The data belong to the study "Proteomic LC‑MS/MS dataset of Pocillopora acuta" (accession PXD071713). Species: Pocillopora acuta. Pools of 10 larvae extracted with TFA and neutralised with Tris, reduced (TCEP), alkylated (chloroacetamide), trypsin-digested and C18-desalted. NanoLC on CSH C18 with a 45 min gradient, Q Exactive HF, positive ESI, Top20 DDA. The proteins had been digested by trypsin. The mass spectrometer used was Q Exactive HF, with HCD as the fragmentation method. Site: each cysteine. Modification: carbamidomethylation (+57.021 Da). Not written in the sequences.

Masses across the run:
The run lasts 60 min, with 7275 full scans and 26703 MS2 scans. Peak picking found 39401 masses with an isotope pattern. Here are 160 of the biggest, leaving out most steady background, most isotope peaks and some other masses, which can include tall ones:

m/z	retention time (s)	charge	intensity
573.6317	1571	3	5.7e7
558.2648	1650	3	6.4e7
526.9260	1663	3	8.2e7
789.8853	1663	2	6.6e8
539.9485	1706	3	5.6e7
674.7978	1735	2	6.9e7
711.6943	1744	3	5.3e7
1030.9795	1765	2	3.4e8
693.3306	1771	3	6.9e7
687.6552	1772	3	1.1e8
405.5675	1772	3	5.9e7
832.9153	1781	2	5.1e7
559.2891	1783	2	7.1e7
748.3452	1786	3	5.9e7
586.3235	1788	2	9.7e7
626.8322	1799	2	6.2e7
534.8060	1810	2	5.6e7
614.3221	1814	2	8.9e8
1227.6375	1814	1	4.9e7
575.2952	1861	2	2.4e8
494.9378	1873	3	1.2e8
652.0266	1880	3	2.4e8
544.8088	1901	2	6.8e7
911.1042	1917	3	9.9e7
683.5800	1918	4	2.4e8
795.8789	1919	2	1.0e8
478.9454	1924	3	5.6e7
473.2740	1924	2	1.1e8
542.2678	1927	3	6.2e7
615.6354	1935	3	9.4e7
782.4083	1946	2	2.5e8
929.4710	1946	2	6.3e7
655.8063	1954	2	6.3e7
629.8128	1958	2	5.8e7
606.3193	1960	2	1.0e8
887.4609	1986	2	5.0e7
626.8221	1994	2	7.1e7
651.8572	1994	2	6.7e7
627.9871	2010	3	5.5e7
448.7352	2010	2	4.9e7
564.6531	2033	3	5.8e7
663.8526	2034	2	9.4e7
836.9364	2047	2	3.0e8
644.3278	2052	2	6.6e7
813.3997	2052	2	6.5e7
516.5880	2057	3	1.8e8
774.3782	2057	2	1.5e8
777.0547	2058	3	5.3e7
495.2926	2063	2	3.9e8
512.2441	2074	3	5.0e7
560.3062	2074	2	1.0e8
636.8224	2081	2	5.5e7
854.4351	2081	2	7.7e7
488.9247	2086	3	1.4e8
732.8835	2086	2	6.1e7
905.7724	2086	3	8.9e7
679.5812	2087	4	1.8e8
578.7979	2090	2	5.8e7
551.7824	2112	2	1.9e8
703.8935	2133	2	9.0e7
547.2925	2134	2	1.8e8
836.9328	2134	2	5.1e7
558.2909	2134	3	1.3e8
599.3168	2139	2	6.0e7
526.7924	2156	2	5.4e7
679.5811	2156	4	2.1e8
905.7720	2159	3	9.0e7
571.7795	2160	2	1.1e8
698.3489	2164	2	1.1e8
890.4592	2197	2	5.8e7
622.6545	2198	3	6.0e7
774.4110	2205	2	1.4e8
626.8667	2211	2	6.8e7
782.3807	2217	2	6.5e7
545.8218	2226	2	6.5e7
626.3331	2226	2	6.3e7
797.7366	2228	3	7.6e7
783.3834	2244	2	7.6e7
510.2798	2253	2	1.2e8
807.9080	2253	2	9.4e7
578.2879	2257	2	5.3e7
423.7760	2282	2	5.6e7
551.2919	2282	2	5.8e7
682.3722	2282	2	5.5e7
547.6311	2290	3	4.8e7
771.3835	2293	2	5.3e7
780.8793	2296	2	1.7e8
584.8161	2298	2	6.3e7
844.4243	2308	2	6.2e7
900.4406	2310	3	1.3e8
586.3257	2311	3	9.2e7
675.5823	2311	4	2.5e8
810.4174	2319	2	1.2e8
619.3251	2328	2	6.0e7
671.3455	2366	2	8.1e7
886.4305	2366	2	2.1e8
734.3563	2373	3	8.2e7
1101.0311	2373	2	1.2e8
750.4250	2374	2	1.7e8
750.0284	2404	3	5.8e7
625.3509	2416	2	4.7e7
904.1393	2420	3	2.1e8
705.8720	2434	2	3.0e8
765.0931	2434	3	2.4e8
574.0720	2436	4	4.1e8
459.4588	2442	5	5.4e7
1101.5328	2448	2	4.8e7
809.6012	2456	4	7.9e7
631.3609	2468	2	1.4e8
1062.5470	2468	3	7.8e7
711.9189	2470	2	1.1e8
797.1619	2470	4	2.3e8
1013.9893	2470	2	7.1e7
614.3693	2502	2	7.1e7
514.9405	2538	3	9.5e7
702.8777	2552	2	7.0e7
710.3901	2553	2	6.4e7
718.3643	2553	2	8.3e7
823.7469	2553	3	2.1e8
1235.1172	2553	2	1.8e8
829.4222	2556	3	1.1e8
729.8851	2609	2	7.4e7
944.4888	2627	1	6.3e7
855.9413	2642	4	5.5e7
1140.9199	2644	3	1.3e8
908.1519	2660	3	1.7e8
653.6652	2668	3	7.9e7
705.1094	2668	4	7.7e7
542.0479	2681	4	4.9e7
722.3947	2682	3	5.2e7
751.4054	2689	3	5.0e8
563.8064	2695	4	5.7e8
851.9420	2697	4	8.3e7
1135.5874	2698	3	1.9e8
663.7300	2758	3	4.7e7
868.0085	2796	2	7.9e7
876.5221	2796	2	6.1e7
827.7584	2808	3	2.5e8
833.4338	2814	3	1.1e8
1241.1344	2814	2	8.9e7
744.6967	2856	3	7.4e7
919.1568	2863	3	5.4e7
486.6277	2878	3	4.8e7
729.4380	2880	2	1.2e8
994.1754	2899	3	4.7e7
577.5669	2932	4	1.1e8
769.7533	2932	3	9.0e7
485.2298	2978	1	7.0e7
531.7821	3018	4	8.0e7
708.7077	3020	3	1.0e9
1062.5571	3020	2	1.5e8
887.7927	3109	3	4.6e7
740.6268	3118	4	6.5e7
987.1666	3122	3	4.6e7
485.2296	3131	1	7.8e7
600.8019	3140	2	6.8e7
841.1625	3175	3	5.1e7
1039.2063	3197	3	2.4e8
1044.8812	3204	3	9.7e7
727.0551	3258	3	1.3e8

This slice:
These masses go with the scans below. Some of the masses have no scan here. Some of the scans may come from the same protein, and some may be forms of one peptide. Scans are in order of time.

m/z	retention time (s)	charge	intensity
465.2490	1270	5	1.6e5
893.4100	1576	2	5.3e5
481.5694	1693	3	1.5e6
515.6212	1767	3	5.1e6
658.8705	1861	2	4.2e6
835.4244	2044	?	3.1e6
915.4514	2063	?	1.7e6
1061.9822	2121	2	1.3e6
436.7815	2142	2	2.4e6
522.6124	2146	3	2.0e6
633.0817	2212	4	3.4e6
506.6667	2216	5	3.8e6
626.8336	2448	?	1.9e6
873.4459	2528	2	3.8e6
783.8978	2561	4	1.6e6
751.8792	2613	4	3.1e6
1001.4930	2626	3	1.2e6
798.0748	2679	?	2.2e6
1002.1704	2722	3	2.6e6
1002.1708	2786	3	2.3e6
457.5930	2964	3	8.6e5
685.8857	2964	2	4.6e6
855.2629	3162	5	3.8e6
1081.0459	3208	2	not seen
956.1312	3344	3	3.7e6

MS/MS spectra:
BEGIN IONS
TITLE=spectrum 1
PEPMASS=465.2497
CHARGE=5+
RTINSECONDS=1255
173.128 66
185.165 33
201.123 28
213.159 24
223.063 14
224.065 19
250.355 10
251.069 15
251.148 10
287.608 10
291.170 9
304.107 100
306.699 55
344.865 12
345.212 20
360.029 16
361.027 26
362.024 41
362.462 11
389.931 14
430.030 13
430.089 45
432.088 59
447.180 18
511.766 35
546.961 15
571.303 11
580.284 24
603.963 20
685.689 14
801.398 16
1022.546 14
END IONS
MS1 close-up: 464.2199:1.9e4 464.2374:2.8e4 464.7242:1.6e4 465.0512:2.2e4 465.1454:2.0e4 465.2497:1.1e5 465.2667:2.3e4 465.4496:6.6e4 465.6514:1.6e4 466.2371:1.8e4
Call: TVVLVAHSAFHHPSDHLQPTK selected as M+1
How sure: 0.90
Also possible: nothing close
Protein: Glycogen debranching enzyme (PMEA_00006935, A0AAU9WI41, Pocillopora meandrina)
Fragment assignments:
173.128 a2
511.766 y9++
201.123 b2
580.284 y15+++
345.212 y3
603.963 y16+++
801.398 y14++

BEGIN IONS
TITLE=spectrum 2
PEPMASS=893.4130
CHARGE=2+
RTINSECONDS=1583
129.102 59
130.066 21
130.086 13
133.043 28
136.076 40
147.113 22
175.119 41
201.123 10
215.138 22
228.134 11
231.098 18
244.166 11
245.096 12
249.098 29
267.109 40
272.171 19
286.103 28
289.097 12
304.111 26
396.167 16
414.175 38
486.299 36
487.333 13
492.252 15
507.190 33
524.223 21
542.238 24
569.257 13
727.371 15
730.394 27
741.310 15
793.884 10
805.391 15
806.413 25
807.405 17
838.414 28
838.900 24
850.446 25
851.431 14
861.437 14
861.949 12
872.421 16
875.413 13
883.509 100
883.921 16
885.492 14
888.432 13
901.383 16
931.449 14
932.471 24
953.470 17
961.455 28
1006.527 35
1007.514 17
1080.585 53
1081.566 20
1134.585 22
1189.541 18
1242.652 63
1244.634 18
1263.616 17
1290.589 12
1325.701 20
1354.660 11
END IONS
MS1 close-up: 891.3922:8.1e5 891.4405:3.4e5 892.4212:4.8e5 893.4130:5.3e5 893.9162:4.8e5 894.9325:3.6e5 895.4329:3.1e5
Call: SFCQEQGVNSYPTIR
How sure: 0.90
Also possible: nothing close
Protein: DnaJ homolog subfamily C member 10 (pdam_00009240, A0A3M6UA46, Pocillopora damicornis)
Fragment assignments:
175.119 y1
136.076 imm. Y
486.299 y4
1006.527 y9
133.043 imm. C(cam)
850.446 y7
932.471 y8-NH3
1134.585 y10
1263.616 y11

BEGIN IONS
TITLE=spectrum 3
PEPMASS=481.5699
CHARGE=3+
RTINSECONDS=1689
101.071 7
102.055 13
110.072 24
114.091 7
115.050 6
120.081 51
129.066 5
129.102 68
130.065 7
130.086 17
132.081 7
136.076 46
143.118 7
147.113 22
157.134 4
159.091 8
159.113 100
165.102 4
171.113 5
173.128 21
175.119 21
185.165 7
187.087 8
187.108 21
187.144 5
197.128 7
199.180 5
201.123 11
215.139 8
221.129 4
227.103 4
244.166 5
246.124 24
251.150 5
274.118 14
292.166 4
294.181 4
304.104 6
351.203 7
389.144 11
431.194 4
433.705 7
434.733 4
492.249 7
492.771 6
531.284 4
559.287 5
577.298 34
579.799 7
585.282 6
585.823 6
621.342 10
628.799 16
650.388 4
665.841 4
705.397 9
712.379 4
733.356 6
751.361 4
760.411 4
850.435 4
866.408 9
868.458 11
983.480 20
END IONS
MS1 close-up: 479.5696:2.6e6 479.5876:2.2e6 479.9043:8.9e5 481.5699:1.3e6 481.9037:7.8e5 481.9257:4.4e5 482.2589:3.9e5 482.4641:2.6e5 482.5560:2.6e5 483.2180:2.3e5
Call: SVSWDYKPEGFK
How sure: 0.99
Also possible: nothing close
Protein: H(+)-transporting two-sector ATPase (pdam_00017959, A0A3M6UBB5, Pocillopora damicornis)
Fragment assignments:
159.113 a2
129.102 y1-H2O
120.081 imm. F
136.076 imm. Y
577.298 y5
246.124 int. SW-CO
147.113 y1
187.108 b2
983.480 y8
130.086 y1-NH3
628.799 y10++
274.118 int. SW
102.055 imm. E
868.458 y7
389.144 int. SWD
866.408 b7
705.397 y6
159.091 imm. W
351.203 y3
492.249 y8++
433.705 b7++
585.282 y9++
559.287 y5-H2O
434.733 y7++
850.435 y7-H2O
292.166 int. YK
227.103 int. PE
431.194 int. PEGF
294.181 y2

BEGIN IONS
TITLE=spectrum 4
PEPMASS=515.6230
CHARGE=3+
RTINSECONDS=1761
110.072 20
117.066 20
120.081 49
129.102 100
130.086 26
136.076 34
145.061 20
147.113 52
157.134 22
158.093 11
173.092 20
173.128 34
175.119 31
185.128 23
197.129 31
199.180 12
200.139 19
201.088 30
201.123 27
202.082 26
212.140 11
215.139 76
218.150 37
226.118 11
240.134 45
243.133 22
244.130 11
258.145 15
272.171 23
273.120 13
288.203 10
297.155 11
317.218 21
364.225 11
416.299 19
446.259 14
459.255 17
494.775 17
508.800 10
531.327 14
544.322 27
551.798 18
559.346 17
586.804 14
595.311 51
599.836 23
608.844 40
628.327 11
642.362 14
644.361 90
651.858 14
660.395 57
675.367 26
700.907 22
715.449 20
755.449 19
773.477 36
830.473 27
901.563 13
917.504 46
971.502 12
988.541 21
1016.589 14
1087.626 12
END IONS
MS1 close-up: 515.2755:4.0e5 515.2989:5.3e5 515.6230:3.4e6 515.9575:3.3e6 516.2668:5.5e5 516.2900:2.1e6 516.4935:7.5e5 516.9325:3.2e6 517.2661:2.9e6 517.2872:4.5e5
Call: GSLAEADKITLEVAK
How sure: 0.99
Also possible: nothing close
Protein: H(+)-transporting two-sector ATPase (pdam_00017959, A0A3M6UBB5, Pocillopora damicornis)
Fragment assignments:
129.102 y1-H2O
644.361 y12++
660.395 y6
147.113 y1
240.134 b3-H2O
608.844 y11++
218.150 y2
773.477 y7
201.123 y2-NH3
544.322 y10++
130.086 y1-NH3
599.836 y11-H2O++
700.907 y13++
317.218 y3
117.066 a2
145.061 b2
200.139 y2-H2O
559.346 y5
258.145 b3
446.259 y4
1016.589 y9
901.563 y8
1087.626 y10
508.800 y9++

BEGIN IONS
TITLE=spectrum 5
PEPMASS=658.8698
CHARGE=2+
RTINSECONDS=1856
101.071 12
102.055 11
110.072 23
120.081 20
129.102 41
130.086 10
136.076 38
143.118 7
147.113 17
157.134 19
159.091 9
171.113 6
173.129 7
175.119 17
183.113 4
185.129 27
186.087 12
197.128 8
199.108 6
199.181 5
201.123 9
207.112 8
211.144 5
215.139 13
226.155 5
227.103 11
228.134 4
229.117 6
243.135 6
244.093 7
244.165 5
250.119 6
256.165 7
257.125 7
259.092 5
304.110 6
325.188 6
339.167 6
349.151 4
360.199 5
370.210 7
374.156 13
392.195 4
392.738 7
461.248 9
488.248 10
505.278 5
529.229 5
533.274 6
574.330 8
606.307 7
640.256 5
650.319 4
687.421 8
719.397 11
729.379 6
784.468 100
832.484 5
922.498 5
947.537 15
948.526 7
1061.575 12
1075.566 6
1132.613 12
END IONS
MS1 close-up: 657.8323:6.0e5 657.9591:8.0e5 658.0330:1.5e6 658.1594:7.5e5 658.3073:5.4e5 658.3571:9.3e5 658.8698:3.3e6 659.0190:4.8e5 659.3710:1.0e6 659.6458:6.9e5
Call: LAANYPLLTGQR
How sure: 0.99
Also possible: nothing close
Protein: H(+)-transporting two-sector ATPase (pdam_00017959, A0A3M6UBB5, Pocillopora damicornis)
Fragment assignments:
784.468 y7
136.076 imm. Y
185.129 b2
157.134 a2
175.119 y1
947.537 y8
215.139 int. LT
186.087 int. AN
1061.575 y9
101.071 imm. Q
1132.613 y10
488.248 int. NYPL
461.248 y4
574.330 y5
197.128 int. LT-H2O
687.421 y6
257.125 int. AAN
392.738 y7++
370.210 b4
256.165 b3
533.274 b5
211.144 int. PL
360.199 y3
505.278 a5
349.151 int. ANY

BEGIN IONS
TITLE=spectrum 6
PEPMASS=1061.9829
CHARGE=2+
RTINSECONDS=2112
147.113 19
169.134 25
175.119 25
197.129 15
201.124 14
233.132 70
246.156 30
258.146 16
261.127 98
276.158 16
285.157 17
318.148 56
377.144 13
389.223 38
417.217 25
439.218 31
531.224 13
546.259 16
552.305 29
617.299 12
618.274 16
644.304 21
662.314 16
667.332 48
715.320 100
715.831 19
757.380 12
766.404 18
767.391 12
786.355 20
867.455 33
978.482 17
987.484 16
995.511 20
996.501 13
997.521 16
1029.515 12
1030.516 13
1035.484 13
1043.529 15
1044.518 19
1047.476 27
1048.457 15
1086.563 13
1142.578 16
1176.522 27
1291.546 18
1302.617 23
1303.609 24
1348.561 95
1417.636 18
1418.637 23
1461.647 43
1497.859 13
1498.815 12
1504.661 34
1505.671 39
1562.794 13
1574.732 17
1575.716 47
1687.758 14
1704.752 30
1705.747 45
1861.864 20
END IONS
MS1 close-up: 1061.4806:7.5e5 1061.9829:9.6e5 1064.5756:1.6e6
Call: M(+15.99)LGVEASDCFQTVDLYEK selected as M+2
How sure: 0.99
Also possible: nothing close
Protein: Calponin-homology (CH) domain-containing protein (pdam_00001599, A0A3M6U507, Pocillopora damicornis)
Fragment assignments:
261.127 b2
233.132 a2
318.148 b3
667.332 y5
1575.716 y13
1705.747 y14 isotope
1505.671 b14-CH4SO
389.223 a4
1504.661 y12
867.455 y7
439.218 y3
1704.752 y14
552.305 y4
417.217 b4
1303.609 y10 isotope
1302.617 y10
1418.637 y11 isotope
995.511 y8
147.113 y1
1417.636 y11
766.404 y6
978.482 y8-NH3
258.146 y2-H2O
276.158 y2
1142.578 y9
546.259 b5
197.129 b2-CH4SO
201.124 int. TV
617.299 b6

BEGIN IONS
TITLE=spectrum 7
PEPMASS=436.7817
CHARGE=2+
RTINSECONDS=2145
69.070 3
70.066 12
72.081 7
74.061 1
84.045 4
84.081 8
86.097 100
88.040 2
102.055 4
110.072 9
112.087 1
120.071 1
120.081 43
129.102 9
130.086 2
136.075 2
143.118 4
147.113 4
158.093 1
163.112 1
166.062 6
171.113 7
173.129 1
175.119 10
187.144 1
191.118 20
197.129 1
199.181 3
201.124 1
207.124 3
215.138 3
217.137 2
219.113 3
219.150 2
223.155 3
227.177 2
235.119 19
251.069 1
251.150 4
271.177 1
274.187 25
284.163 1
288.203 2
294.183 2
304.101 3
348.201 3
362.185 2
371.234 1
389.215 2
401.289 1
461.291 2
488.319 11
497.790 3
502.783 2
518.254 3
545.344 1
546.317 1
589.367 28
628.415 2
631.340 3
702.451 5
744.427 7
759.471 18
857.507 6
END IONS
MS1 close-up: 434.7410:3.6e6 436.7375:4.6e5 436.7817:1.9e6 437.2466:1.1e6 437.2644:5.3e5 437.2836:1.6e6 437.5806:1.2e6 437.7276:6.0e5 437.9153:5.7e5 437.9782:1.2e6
Call: LGITSLIR
How sure: 0.99
Also possible: nothing close
Protein: Glycogen debranching enzyme (PMEA_00006935, A0AAU9WI41, Pocillopora meandrina)
Fragment assignments:
86.097 imm. L/I
589.367 y5
759.471 y7
488.319 y4
175.119 y1
171.113 b2
702.451 y6
143.118 a2
215.138 int. IT
199.181 int. LI-CO
288.203 y2
227.177 int. LI
401.289 y3
173.129 int. SL-CO
158.093 y1-NH3
201.124 int. SL
74.061 imm. T
271.177 y2-NH3
197.129 int. IT-H2O
187.144 int. IT-CO
371.234 y7-H2O++
112.087 imm. R-NH3
Looks chimeric with: AFPHLLIEDVR, charge 3, m/z 437.25; its peaks: b2 219.113, y2 274.187, y3 389.215, y4 518.254, y5 631.340, y6 744.427, y7 857.507

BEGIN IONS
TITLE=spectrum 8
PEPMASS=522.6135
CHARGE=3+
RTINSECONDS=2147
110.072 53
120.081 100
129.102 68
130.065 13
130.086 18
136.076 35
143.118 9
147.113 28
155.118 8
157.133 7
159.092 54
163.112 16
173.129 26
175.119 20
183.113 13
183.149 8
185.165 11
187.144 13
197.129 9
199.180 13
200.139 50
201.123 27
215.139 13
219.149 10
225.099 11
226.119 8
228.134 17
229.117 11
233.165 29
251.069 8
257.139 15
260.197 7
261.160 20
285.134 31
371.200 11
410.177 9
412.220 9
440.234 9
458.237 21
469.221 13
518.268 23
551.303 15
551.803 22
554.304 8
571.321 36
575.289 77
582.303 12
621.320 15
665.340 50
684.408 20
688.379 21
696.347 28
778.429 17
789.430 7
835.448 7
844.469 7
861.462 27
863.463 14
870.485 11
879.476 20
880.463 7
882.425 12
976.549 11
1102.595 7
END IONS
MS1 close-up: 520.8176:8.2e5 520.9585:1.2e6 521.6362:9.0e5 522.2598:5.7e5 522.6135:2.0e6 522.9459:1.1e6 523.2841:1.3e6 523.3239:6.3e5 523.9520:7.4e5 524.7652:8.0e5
Call: HFPSINWLISHSK
How sure: 0.99
Also possible: nothing close
Protein: H(+)-transporting two-sector ATPase (pdam_00017959, A0A3M6UBB5, Pocillopora damicornis)
Fragment assignments:
120.081 imm. F
129.102 y1-H2O
159.092 imm. W
110.072 imm. H
571.321 y5
285.134 b2
147.113 y1
696.347 b6
458.237 y4
684.408 y6
130.086 y1-NH3
257.139 a2
469.221 b4
582.303 b5
882.425 b7
371.200 y3
870.485 y7
412.220 int. PSIN

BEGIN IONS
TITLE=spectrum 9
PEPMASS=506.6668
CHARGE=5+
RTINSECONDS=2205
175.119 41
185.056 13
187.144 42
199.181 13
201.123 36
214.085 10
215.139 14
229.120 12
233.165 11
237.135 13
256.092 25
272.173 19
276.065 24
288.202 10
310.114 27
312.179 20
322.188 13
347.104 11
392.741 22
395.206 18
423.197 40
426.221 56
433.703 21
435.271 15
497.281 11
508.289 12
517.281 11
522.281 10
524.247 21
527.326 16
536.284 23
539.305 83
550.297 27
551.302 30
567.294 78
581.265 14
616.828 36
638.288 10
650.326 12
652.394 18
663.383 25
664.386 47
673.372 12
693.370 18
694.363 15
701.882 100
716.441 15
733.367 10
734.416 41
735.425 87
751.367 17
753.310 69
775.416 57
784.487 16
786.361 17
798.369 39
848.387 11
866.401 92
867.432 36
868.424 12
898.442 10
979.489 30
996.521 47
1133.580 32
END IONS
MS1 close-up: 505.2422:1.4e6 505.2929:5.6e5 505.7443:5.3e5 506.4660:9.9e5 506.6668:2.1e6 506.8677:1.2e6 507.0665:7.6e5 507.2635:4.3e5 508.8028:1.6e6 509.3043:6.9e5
Call: IGDHITGGDLFGIVHENTLLNHR selected as M+1
How sure: 0.99
Also possible: nothing close
Protein: H(+)-transporting two-sector ATPase (pdam_00017959, A0A3M6UBB5, Pocillopora damicornis)
Fragment assignments:
701.882 y12++
866.401 b9
735.425 y6-H2O
539.305 y4
567.294 y9++
775.416 y13++
426.221 y3
996.521 y8
187.144 int. IT-CO
175.119 y1
423.197 b4
616.828 y10++
201.123 int. DL-CO
1133.580 y9
979.489 b10
310.114 int. GDH
536.284 b5
433.703 b9++
312.179 y2
395.206 a4
693.370 y12-NH3++
652.394 y5
751.367 b8
215.139 int. IT
237.135 int. VH
508.289 a5
673.372 y11++
229.120 int. DL
517.281 y13+++
848.387 b9-H2O
733.367 b8-H2O
522.281 y4-NH3

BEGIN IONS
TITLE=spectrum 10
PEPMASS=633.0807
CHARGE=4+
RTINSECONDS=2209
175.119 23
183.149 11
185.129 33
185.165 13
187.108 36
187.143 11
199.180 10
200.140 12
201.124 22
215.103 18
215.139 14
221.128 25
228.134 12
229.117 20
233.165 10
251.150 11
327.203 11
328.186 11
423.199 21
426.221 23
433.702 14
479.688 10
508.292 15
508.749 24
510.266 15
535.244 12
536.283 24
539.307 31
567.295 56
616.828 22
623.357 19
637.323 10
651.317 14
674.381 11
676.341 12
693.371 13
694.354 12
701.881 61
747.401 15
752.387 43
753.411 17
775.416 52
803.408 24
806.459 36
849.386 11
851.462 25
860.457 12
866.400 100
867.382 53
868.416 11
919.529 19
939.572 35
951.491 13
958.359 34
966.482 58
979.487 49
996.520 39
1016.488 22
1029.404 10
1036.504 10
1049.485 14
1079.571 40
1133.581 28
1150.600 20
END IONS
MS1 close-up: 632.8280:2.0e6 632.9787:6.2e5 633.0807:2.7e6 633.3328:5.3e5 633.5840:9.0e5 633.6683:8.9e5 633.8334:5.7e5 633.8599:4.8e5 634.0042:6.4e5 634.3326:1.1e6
Call: IGDHITGGDLFGIVHENTLLNHR selected as M+1
How sure: 0.99
Also possible: nothing close
Protein: H(+)-transporting two-sector ATPase (pdam_00017959, A0A3M6UBB5, Pocillopora damicornis)
Fragment assignments:
866.400 b9
701.881 y12++
567.295 y9++
775.416 y13++
979.487 b10
996.520 y8
539.307 y4
1133.581 y9
536.283 b5
175.119 y1
426.221 y3
616.828 y10++
423.199 b4
508.292 a5
433.702 b9++
693.371 y12-NH3++
951.491 a10
694.354 b7
676.341 b7-H2O

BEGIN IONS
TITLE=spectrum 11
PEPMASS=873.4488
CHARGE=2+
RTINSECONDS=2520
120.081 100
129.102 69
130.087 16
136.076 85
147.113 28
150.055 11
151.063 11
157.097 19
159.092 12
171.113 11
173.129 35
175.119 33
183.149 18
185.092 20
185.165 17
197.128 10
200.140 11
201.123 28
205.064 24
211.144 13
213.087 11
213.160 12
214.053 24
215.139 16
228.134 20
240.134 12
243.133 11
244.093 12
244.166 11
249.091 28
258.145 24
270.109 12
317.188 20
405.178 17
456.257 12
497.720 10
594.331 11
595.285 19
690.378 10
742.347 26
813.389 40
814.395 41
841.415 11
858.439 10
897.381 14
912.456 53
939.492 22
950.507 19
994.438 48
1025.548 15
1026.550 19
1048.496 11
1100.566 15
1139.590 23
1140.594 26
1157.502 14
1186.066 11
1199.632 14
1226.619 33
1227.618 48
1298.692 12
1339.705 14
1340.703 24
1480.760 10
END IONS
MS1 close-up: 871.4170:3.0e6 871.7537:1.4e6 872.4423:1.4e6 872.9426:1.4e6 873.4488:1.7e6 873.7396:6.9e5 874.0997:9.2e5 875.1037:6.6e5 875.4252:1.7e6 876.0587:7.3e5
Call: TVGM(+15.99)LSNIVAFYDAAR selected as M+2
How sure: 0.99
Also possible: nothing close
Protein: H(+)-transporting two-sector ATPase (pdam_00017959, A0A3M6UBB5, Pocillopora damicornis)
Fragment assignments:
120.081 imm. F
136.076 imm. Y
129.102 int. VG-CO
912.456 y8
1227.618 y11 isotope
814.395 y7 isotope
813.389 y7
173.129 a2
175.119 y1
1226.619 y11
201.123 b2
742.347 y6
1140.594 y10 isotope
258.145 b3
205.064 int. GM(+15.99)
1340.703 y12 isotope
1139.590 y10
317.188 y3
228.134 int. NI
157.097 int. VG
1026.550 y9 isotope
595.285 y5
185.165 int. IV-CO
405.178 b4
1025.548 y9
1339.705 y12
240.134 b3-H2O
213.160 int. IV
200.140 int. NI-CO
171.113 int. VA

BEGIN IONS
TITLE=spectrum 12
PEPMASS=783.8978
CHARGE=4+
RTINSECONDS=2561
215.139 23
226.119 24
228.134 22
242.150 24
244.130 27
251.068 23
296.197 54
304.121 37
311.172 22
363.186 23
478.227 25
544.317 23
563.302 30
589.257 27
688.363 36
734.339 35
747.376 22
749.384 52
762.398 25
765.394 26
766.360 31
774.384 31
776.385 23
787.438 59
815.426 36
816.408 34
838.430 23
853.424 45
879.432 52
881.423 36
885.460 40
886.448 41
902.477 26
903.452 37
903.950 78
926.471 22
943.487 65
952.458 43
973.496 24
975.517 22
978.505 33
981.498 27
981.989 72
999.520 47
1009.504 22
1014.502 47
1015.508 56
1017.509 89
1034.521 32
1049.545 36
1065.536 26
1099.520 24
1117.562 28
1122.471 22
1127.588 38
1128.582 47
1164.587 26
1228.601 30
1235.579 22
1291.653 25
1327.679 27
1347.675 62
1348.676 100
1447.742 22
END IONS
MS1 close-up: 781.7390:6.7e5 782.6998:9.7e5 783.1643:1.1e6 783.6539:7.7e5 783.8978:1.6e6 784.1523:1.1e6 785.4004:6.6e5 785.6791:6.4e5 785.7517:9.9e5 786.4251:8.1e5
Call: KDSFPLVWEQ(+0.98)PLKGETFELHWSITDK selected as M+1
How sure: 0.80
Also possible: KDSFPLVWEQPLKGETFELHWSITDK selected as M+2, probability 0.05
Protein: Choloylglycine hydrolase/NAAA C-terminal domain-containing protein (pdam_00006550, A0A3M6T8P4, Pocillopora damicornis)
Fragment assignments (top candidate):
787.438 b7
1015.508 y17++
749.384 y6
999.520 y8
1128.582 y9
886.448 y7
885.460 y22+++
688.363 b6
563.302 y5
244.130 b2
1327.679 y22++
981.498 y8-H2O
902.477 y15++
478.227 b4
973.496 b8
226.119 b2-H2O
363.186 y3

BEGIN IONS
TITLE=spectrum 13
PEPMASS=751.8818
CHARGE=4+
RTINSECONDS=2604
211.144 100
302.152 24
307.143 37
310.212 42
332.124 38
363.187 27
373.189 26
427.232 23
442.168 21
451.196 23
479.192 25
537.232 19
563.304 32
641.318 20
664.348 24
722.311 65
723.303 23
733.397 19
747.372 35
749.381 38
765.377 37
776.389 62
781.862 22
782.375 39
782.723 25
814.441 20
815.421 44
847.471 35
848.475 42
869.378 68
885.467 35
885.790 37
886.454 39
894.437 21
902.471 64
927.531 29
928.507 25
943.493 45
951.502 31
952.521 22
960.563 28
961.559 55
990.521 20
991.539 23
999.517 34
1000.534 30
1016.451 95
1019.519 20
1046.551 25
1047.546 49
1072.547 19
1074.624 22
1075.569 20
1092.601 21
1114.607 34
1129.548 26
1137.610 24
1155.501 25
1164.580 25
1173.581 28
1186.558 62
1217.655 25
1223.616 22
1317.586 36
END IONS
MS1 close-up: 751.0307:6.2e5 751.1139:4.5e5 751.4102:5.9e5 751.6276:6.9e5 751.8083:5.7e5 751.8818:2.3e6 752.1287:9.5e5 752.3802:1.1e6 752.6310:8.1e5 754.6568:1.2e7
Call: DSFPLVWEQPLKGETFELHWSITDK selected as M+2
How sure: 0.90
Also possible: nothing close
Protein: Choloylglycine hydrolase/NAAA C-terminal domain-containing protein (pdam_00006550, A0A3M6T8P4, Pocillopora damicornis)
Fragment assignments:
902.471 y15++
886.454 y7
332.124 b3-H2O
749.381 y6
999.517 y8
563.304 y5
363.187 y3
641.318 b6-H2O

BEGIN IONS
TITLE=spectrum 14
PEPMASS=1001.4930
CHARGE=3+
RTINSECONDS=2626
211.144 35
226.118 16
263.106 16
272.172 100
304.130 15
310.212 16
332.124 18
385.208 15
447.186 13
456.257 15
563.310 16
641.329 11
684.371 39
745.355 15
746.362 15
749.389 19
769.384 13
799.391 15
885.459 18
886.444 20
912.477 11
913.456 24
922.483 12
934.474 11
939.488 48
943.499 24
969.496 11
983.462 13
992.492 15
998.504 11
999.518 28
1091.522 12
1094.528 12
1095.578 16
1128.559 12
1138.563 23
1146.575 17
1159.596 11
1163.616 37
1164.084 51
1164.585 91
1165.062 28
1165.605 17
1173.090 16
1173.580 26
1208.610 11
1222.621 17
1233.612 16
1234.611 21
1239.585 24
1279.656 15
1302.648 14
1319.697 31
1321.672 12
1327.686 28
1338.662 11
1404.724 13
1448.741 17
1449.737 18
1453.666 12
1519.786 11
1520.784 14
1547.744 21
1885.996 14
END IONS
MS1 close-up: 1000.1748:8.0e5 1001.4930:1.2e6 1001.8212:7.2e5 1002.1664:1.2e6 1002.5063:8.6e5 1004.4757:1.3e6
Call: DSFPLVWEQPLKGETFELHWSITDK
How sure: 0.90
Also possible: nothing close
Protein: Choloylglycine hydrolase/NAAA C-terminal domain-containing protein (pdam_00006550, A0A3M6T8P4, Pocillopora damicornis)
Fragment assignments:
1164.585 y19-NH3++ isotope
1164.084 y19-NH3++
999.518 y8
886.444 y7
749.389 y6
332.124 b3-H2O
563.310 y5
447.186 b4
1128.559 y9
641.329 b6-H2O

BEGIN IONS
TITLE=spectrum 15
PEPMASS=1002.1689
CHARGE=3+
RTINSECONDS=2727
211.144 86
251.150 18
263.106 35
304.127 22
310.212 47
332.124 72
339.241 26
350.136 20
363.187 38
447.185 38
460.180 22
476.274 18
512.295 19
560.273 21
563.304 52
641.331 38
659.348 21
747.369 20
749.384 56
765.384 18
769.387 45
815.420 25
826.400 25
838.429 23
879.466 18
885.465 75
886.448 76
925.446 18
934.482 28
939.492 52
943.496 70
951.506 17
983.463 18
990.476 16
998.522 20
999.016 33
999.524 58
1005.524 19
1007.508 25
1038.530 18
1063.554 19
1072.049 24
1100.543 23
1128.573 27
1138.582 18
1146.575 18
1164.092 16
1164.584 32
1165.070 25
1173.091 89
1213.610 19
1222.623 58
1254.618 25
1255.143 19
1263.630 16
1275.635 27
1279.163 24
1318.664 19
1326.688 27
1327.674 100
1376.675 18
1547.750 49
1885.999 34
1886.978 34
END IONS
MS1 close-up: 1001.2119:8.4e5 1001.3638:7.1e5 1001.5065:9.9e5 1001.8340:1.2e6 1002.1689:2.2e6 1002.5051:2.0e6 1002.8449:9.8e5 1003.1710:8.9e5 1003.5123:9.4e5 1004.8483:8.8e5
Call: DSFPLVWEQ(+0.98)PLKGETFELHWSITDK selected as M+1
How sure: 0.90
Also possible: nothing close
Protein: Choloylglycine hydrolase/NAAA C-terminal domain-containing protein (pdam_00006550, A0A3M6T8P4, Pocillopora damicornis)
Fragment assignments:
1327.674 y22++
1173.091 y19++
211.144 int. PL
886.448 y7
332.124 b3-H2O
999.524 y8
1222.623 y20++
749.384 y6
563.304 y5
310.212 int. PLV
641.331 b6-H2O
447.185 b4
363.187 y3
1164.584 y19-NH3++
934.482 y23+++
1128.573 y9
1275.635 y10
339.241 int. PLK
1279.163 y21++
659.348 b6
560.273 b5
350.136 b3
1213.610 y20-H2O++
1318.664 y22-H2O++
251.150 int. LH
1376.675 y11
476.274 y4
1164.092 y19-H2O++

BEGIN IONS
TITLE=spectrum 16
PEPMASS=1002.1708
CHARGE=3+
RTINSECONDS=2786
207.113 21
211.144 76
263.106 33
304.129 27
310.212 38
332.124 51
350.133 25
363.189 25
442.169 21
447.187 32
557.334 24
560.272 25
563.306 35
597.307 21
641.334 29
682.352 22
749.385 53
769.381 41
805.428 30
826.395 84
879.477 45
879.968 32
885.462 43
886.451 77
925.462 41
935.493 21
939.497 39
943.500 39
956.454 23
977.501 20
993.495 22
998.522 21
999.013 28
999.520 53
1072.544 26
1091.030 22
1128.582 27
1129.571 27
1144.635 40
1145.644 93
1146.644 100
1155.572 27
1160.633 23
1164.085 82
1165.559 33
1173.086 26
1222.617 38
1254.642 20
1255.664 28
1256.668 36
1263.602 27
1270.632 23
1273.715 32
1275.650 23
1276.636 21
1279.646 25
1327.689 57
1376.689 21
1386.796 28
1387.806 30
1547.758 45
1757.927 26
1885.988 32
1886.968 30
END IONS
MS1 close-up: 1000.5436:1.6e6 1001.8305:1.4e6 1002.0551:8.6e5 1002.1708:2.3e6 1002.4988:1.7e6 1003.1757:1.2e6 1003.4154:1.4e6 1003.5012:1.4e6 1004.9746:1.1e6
Call: DSFPLVWEQ(+0.98)PLKGETFELHWSITDK selected as M+1
How sure: 0.90
Also possible: nothing close
Protein: Choloylglycine hydrolase/NAAA C-terminal domain-containing protein (pdam_00006550, A0A3M6T8P4, Pocillopora damicornis)
Fragment assignments:
1164.085 y19-H2O++
886.451 y7
1327.689 y22++
999.520 y8
749.385 y6
332.124 b3-H2O
885.462 y22+++
1222.617 y20++
310.212 int. PLV
563.306 y5
447.187 b4
641.334 b6-H2O
1128.582 y9
1173.086 y19++
363.189 y3
350.133 b3
560.272 b5
956.454 b8-H2O
1275.650 y10
1270.632 y21-NH3++
1376.689 y11

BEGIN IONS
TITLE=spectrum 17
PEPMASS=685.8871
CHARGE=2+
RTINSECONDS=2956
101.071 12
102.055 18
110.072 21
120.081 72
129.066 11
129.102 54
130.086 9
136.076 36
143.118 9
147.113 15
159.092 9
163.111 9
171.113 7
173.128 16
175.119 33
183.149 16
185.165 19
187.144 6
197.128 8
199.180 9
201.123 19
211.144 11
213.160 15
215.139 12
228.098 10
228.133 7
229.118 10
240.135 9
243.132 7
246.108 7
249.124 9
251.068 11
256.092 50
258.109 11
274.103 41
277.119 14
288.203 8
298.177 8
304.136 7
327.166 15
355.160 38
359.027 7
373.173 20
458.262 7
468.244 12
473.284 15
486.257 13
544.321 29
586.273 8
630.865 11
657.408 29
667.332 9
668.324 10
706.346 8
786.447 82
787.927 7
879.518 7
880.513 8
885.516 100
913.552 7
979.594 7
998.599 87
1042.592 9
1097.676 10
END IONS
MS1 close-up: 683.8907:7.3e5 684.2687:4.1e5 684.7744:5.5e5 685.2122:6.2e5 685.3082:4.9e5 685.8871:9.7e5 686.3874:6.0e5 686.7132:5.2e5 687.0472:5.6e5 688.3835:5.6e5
Call: DGTVLVELANALR
How sure: 0.99
Also possible: nothing close
Protein: Calponin-homology (CH) domain-containing protein (pdam_00001599, A0A3M6U507, Pocillopora damicornis)
Fragment assignments:
885.516 y8
998.599 y9
786.447 y7
256.092 b3-H2O
274.103 b3
355.160 b4-H2O
175.119 y1
544.321 y5
657.408 y6
373.173 b4
201.123 int. TV
185.165 int. VL-CO
102.055 imm. E
173.128 int. TV-CO
213.160 int. VL
473.284 y4
486.257 b5
215.139 int. EL-CO
468.244 b5-H2O
229.118 int. VE
1097.676 y10
288.203 y2
458.262 a5
243.132 int. EL
246.108 a3

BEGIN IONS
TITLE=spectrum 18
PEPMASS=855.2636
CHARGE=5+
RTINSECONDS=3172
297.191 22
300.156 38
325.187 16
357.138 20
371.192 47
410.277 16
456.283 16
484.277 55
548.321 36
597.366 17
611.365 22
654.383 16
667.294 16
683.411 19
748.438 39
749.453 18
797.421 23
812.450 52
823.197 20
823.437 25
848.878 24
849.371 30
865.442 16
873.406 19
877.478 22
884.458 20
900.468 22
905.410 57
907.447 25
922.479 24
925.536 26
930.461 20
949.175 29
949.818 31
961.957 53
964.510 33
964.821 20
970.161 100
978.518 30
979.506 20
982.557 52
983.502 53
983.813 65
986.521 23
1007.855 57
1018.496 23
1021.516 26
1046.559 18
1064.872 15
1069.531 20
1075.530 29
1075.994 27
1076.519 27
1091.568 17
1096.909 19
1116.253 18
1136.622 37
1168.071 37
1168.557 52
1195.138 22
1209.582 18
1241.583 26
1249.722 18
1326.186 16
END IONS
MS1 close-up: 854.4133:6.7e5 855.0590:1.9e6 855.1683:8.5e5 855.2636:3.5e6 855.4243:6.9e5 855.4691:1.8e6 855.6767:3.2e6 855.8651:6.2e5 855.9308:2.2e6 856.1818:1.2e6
Call: TGKPLSVELGPGILGSIFDGIQRPLKDINEM(+15.99)TESIYIPR selected as M+2
How sure: 0.85
Also possible: nothing close
Protein: H(+)-transporting two-sector ATPase (pdam_00017959, A0A3M6UBB5, Pocillopora damicornis)
Fragment assignments:
970.161 y25+++
1007.855 y26+++
812.450 b8
982.557 b10
748.438 y6
300.156 int. ELG
1136.622 b12
548.321 y4
978.518 y8
925.536 b9
1195.138 y20++
877.478 y7
884.458 y22+++
1096.909 y29+++
683.411 b7
1249.722 b13
1326.186 y22++
325.187 int. LGPG

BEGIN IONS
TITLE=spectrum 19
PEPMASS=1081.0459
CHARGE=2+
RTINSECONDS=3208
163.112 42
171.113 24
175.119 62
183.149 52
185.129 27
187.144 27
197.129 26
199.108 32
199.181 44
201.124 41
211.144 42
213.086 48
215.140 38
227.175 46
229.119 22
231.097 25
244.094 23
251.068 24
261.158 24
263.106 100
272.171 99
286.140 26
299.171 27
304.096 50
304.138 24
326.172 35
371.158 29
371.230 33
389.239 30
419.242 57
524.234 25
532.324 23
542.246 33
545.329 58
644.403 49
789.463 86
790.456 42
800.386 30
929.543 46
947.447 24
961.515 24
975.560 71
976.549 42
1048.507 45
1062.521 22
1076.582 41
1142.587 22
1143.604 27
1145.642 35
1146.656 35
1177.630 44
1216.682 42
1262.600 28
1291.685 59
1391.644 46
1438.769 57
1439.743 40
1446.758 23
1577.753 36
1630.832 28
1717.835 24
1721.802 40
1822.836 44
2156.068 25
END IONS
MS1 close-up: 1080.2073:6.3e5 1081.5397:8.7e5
Call: ETLTDYFNTFGEVVGVEIK
How sure: 0.90
Also possible: nothing close
Protein: RRM domain-containing protein (pdam_00002939, A0A3M6U8Q9, Pocillopora damicornis)
Fragment assignments:
1291.685 y12
545.329 y5
1438.769 y13
644.403 y6
213.086 b2-H2O
929.543 y9
1177.630 y11
1076.582 y10
326.172 b3-H2O
371.230 y3-H2O
542.246 b5-H2O
389.239 y3
286.140 int. GEV
231.097 b2

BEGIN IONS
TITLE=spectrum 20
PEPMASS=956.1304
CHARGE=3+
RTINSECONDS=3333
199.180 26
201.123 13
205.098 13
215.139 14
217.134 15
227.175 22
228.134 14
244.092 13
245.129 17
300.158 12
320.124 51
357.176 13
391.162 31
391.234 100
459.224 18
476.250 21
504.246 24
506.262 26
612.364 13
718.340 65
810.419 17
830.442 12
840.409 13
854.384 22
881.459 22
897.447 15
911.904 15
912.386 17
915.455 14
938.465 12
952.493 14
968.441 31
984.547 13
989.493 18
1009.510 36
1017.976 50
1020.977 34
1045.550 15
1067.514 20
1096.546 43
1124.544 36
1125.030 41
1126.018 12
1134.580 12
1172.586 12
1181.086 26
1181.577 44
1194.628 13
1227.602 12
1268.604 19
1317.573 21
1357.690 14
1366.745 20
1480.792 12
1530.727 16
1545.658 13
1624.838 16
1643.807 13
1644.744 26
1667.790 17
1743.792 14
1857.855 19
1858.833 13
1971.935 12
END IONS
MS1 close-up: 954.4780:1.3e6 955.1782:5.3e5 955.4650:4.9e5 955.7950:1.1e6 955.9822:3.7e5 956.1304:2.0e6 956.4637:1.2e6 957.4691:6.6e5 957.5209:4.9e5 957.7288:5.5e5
Call: FGYVFAVSGPVVTAEN(+0.98)MSGAAMYELVR
How sure: 0.70
Also possible: FGYVFAVSGPVVTAENMSGAAMYELVR selected as M+1, probability 0.20
Protein: H(+)-transporting two-sector ATPase (pdam_00017959, A0A3M6UBB5, Pocillopora damicornis)
Fragment assignments (top candidate):
1096.546 y10
1009.510 y9
881.459 y7
1857.855 b18
810.419 y6
952.493 y8
205.098 b2
1227.602 y11

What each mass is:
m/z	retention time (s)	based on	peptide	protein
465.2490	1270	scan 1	TVVLVAHSAFHHPSDHLQPTK selected as M+1	Glycogen debranching enzyme (A0AAU9WI41)
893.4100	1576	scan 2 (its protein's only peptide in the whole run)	SFCQEQGVNSYPTIR	DnaJ homolog subfamily C member 10 (A0A3M6UA46) (rests on one peptide)
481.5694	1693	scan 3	SVSWDYKPEGFK	H(+)-transporting two-sector ATPase (A0A3M6UBB5)
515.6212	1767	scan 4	GSLAEADKITLEVAK	H(+)-transporting two-sector ATPase (A0A3M6UBB5)
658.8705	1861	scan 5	LAANYPLLTGQR	H(+)-transporting two-sector ATPase (A0A3M6UBB5)
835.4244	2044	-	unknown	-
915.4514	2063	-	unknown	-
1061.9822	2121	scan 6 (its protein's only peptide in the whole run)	M(+15.99)LGVEASDCFQTVDLYEK selected as M+2	Calponin-homology (CH) domain-containing protein (A0A3M6U507) (rests on one peptide)
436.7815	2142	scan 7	LGITSLIR	Glycogen debranching enzyme (A0AAU9WI41)
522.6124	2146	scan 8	HFPSINWLISHSK	H(+)-transporting two-sector ATPase (A0A3M6UBB5)
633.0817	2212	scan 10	IGDHITGGDLFGIVHENTLLNHR selected as M+1	H(+)-transporting two-sector ATPase (A0A3M6UBB5)
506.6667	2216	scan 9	IGDHITGGDLFGIVHENTLLNHR selected as M+1	H(+)-transporting two-sector ATPase (A0A3M6UBB5)
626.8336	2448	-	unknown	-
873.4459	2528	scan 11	TVGM(+15.99)LSNIVAFYDAAR selected as M+2	H(+)-transporting two-sector ATPase (A0A3M6UBB5)
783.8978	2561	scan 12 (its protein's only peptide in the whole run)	KDSFPLVWEQ(+0.98)PLKGETFELHWSITDK selected as M+1 (uncertain)	Choloylglycine hydrolase/NAAA C-terminal domain-containing protein (A0A3M6T8P4) (rests on one peptide)
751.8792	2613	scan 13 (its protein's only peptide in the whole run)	DSFPLVWEQPLKGETFELHWSITDK selected as M+2	Choloylglycine hydrolase/NAAA C-terminal domain-containing protein (A0A3M6T8P4) (rests on one peptide)
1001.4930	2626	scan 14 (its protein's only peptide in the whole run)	DSFPLVWEQPLKGETFELHWSITDK	Choloylglycine hydrolase/NAAA C-terminal domain-containing protein (A0A3M6T8P4) (rests on one peptide)
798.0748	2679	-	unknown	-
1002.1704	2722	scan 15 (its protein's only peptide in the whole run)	DSFPLVWEQ(+0.98)PLKGETFELHWSITDK selected as M+1	Choloylglycine hydrolase/NAAA C-terminal domain-containing protein (A0A3M6T8P4) (rests on one peptide)
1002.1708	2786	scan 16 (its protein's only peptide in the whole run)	DSFPLVWEQ(+0.98)PLKGETFELHWSITDK selected as M+1	Choloylglycine hydrolase/NAAA C-terminal domain-containing protein (A0A3M6T8P4) (rests on one peptide)
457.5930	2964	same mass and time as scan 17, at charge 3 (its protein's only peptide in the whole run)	DGTVLVELANALR	Calponin-homology (CH) domain-containing protein (A0A3M6U507) (rests on one peptide)
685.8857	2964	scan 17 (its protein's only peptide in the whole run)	DGTVLVELANALR	Calponin-homology (CH) domain-containing protein (A0A3M6U507) (rests on one peptide)
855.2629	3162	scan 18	TGKPLSVELGPGILGSIFDGIQRPLKDINEM(+15.99)TESIYIPR selected as M+2	H(+)-transporting two-sector ATPase (A0A3M6UBB5)
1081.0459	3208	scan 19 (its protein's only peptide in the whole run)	ETLTDYFNTFGEVVGVEIK	RRM domain-containing protein (A0A3M6U8Q9) (rests on one peptide)
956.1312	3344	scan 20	FGYVFAVSGPVVTAEN(+0.98)MSGAAMYELVR (uncertain)	H(+)-transporting two-sector ATPase (A0A3M6UBB5)

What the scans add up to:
- Scans 1 and 7: 2 peptides of Glycogen debranching enzyme (PMEA_00006935, A0AAU9WI41, Pocillopora meandrina). These scans cover residues 585-592 and 758-778 of its 1554 residues.
- Scans 3, 4, 5, 8, 9, 10, 11, 18 and 20: 8 peptides of H(+)-transporting two-sector ATPase (pdam_00017959, A0A3M6UBB5, Pocillopora damicornis). These scans cover residues 31-57, 95-133, 143-177, 233-244, 456-468, 511-525 and 549-564 of its 629 residues.
- Scans 6 and 17: 2 peptides of Calponin-homology (CH) domain-containing protein (pdam_00001599, A0A3M6U507, Pocillopora damicornis). These scans cover residues 58-70 and 107-124 of its 205 residues.
- Scans 12, 13, 14, 15 and 16: 2 peptides of Choloylglycine hydrolase/NAAA C-terminal domain-containing protein (pdam_00006550, A0A3M6T8P4, Pocillopora damicornis). These scans cover residues 150-175 of its 422 residues.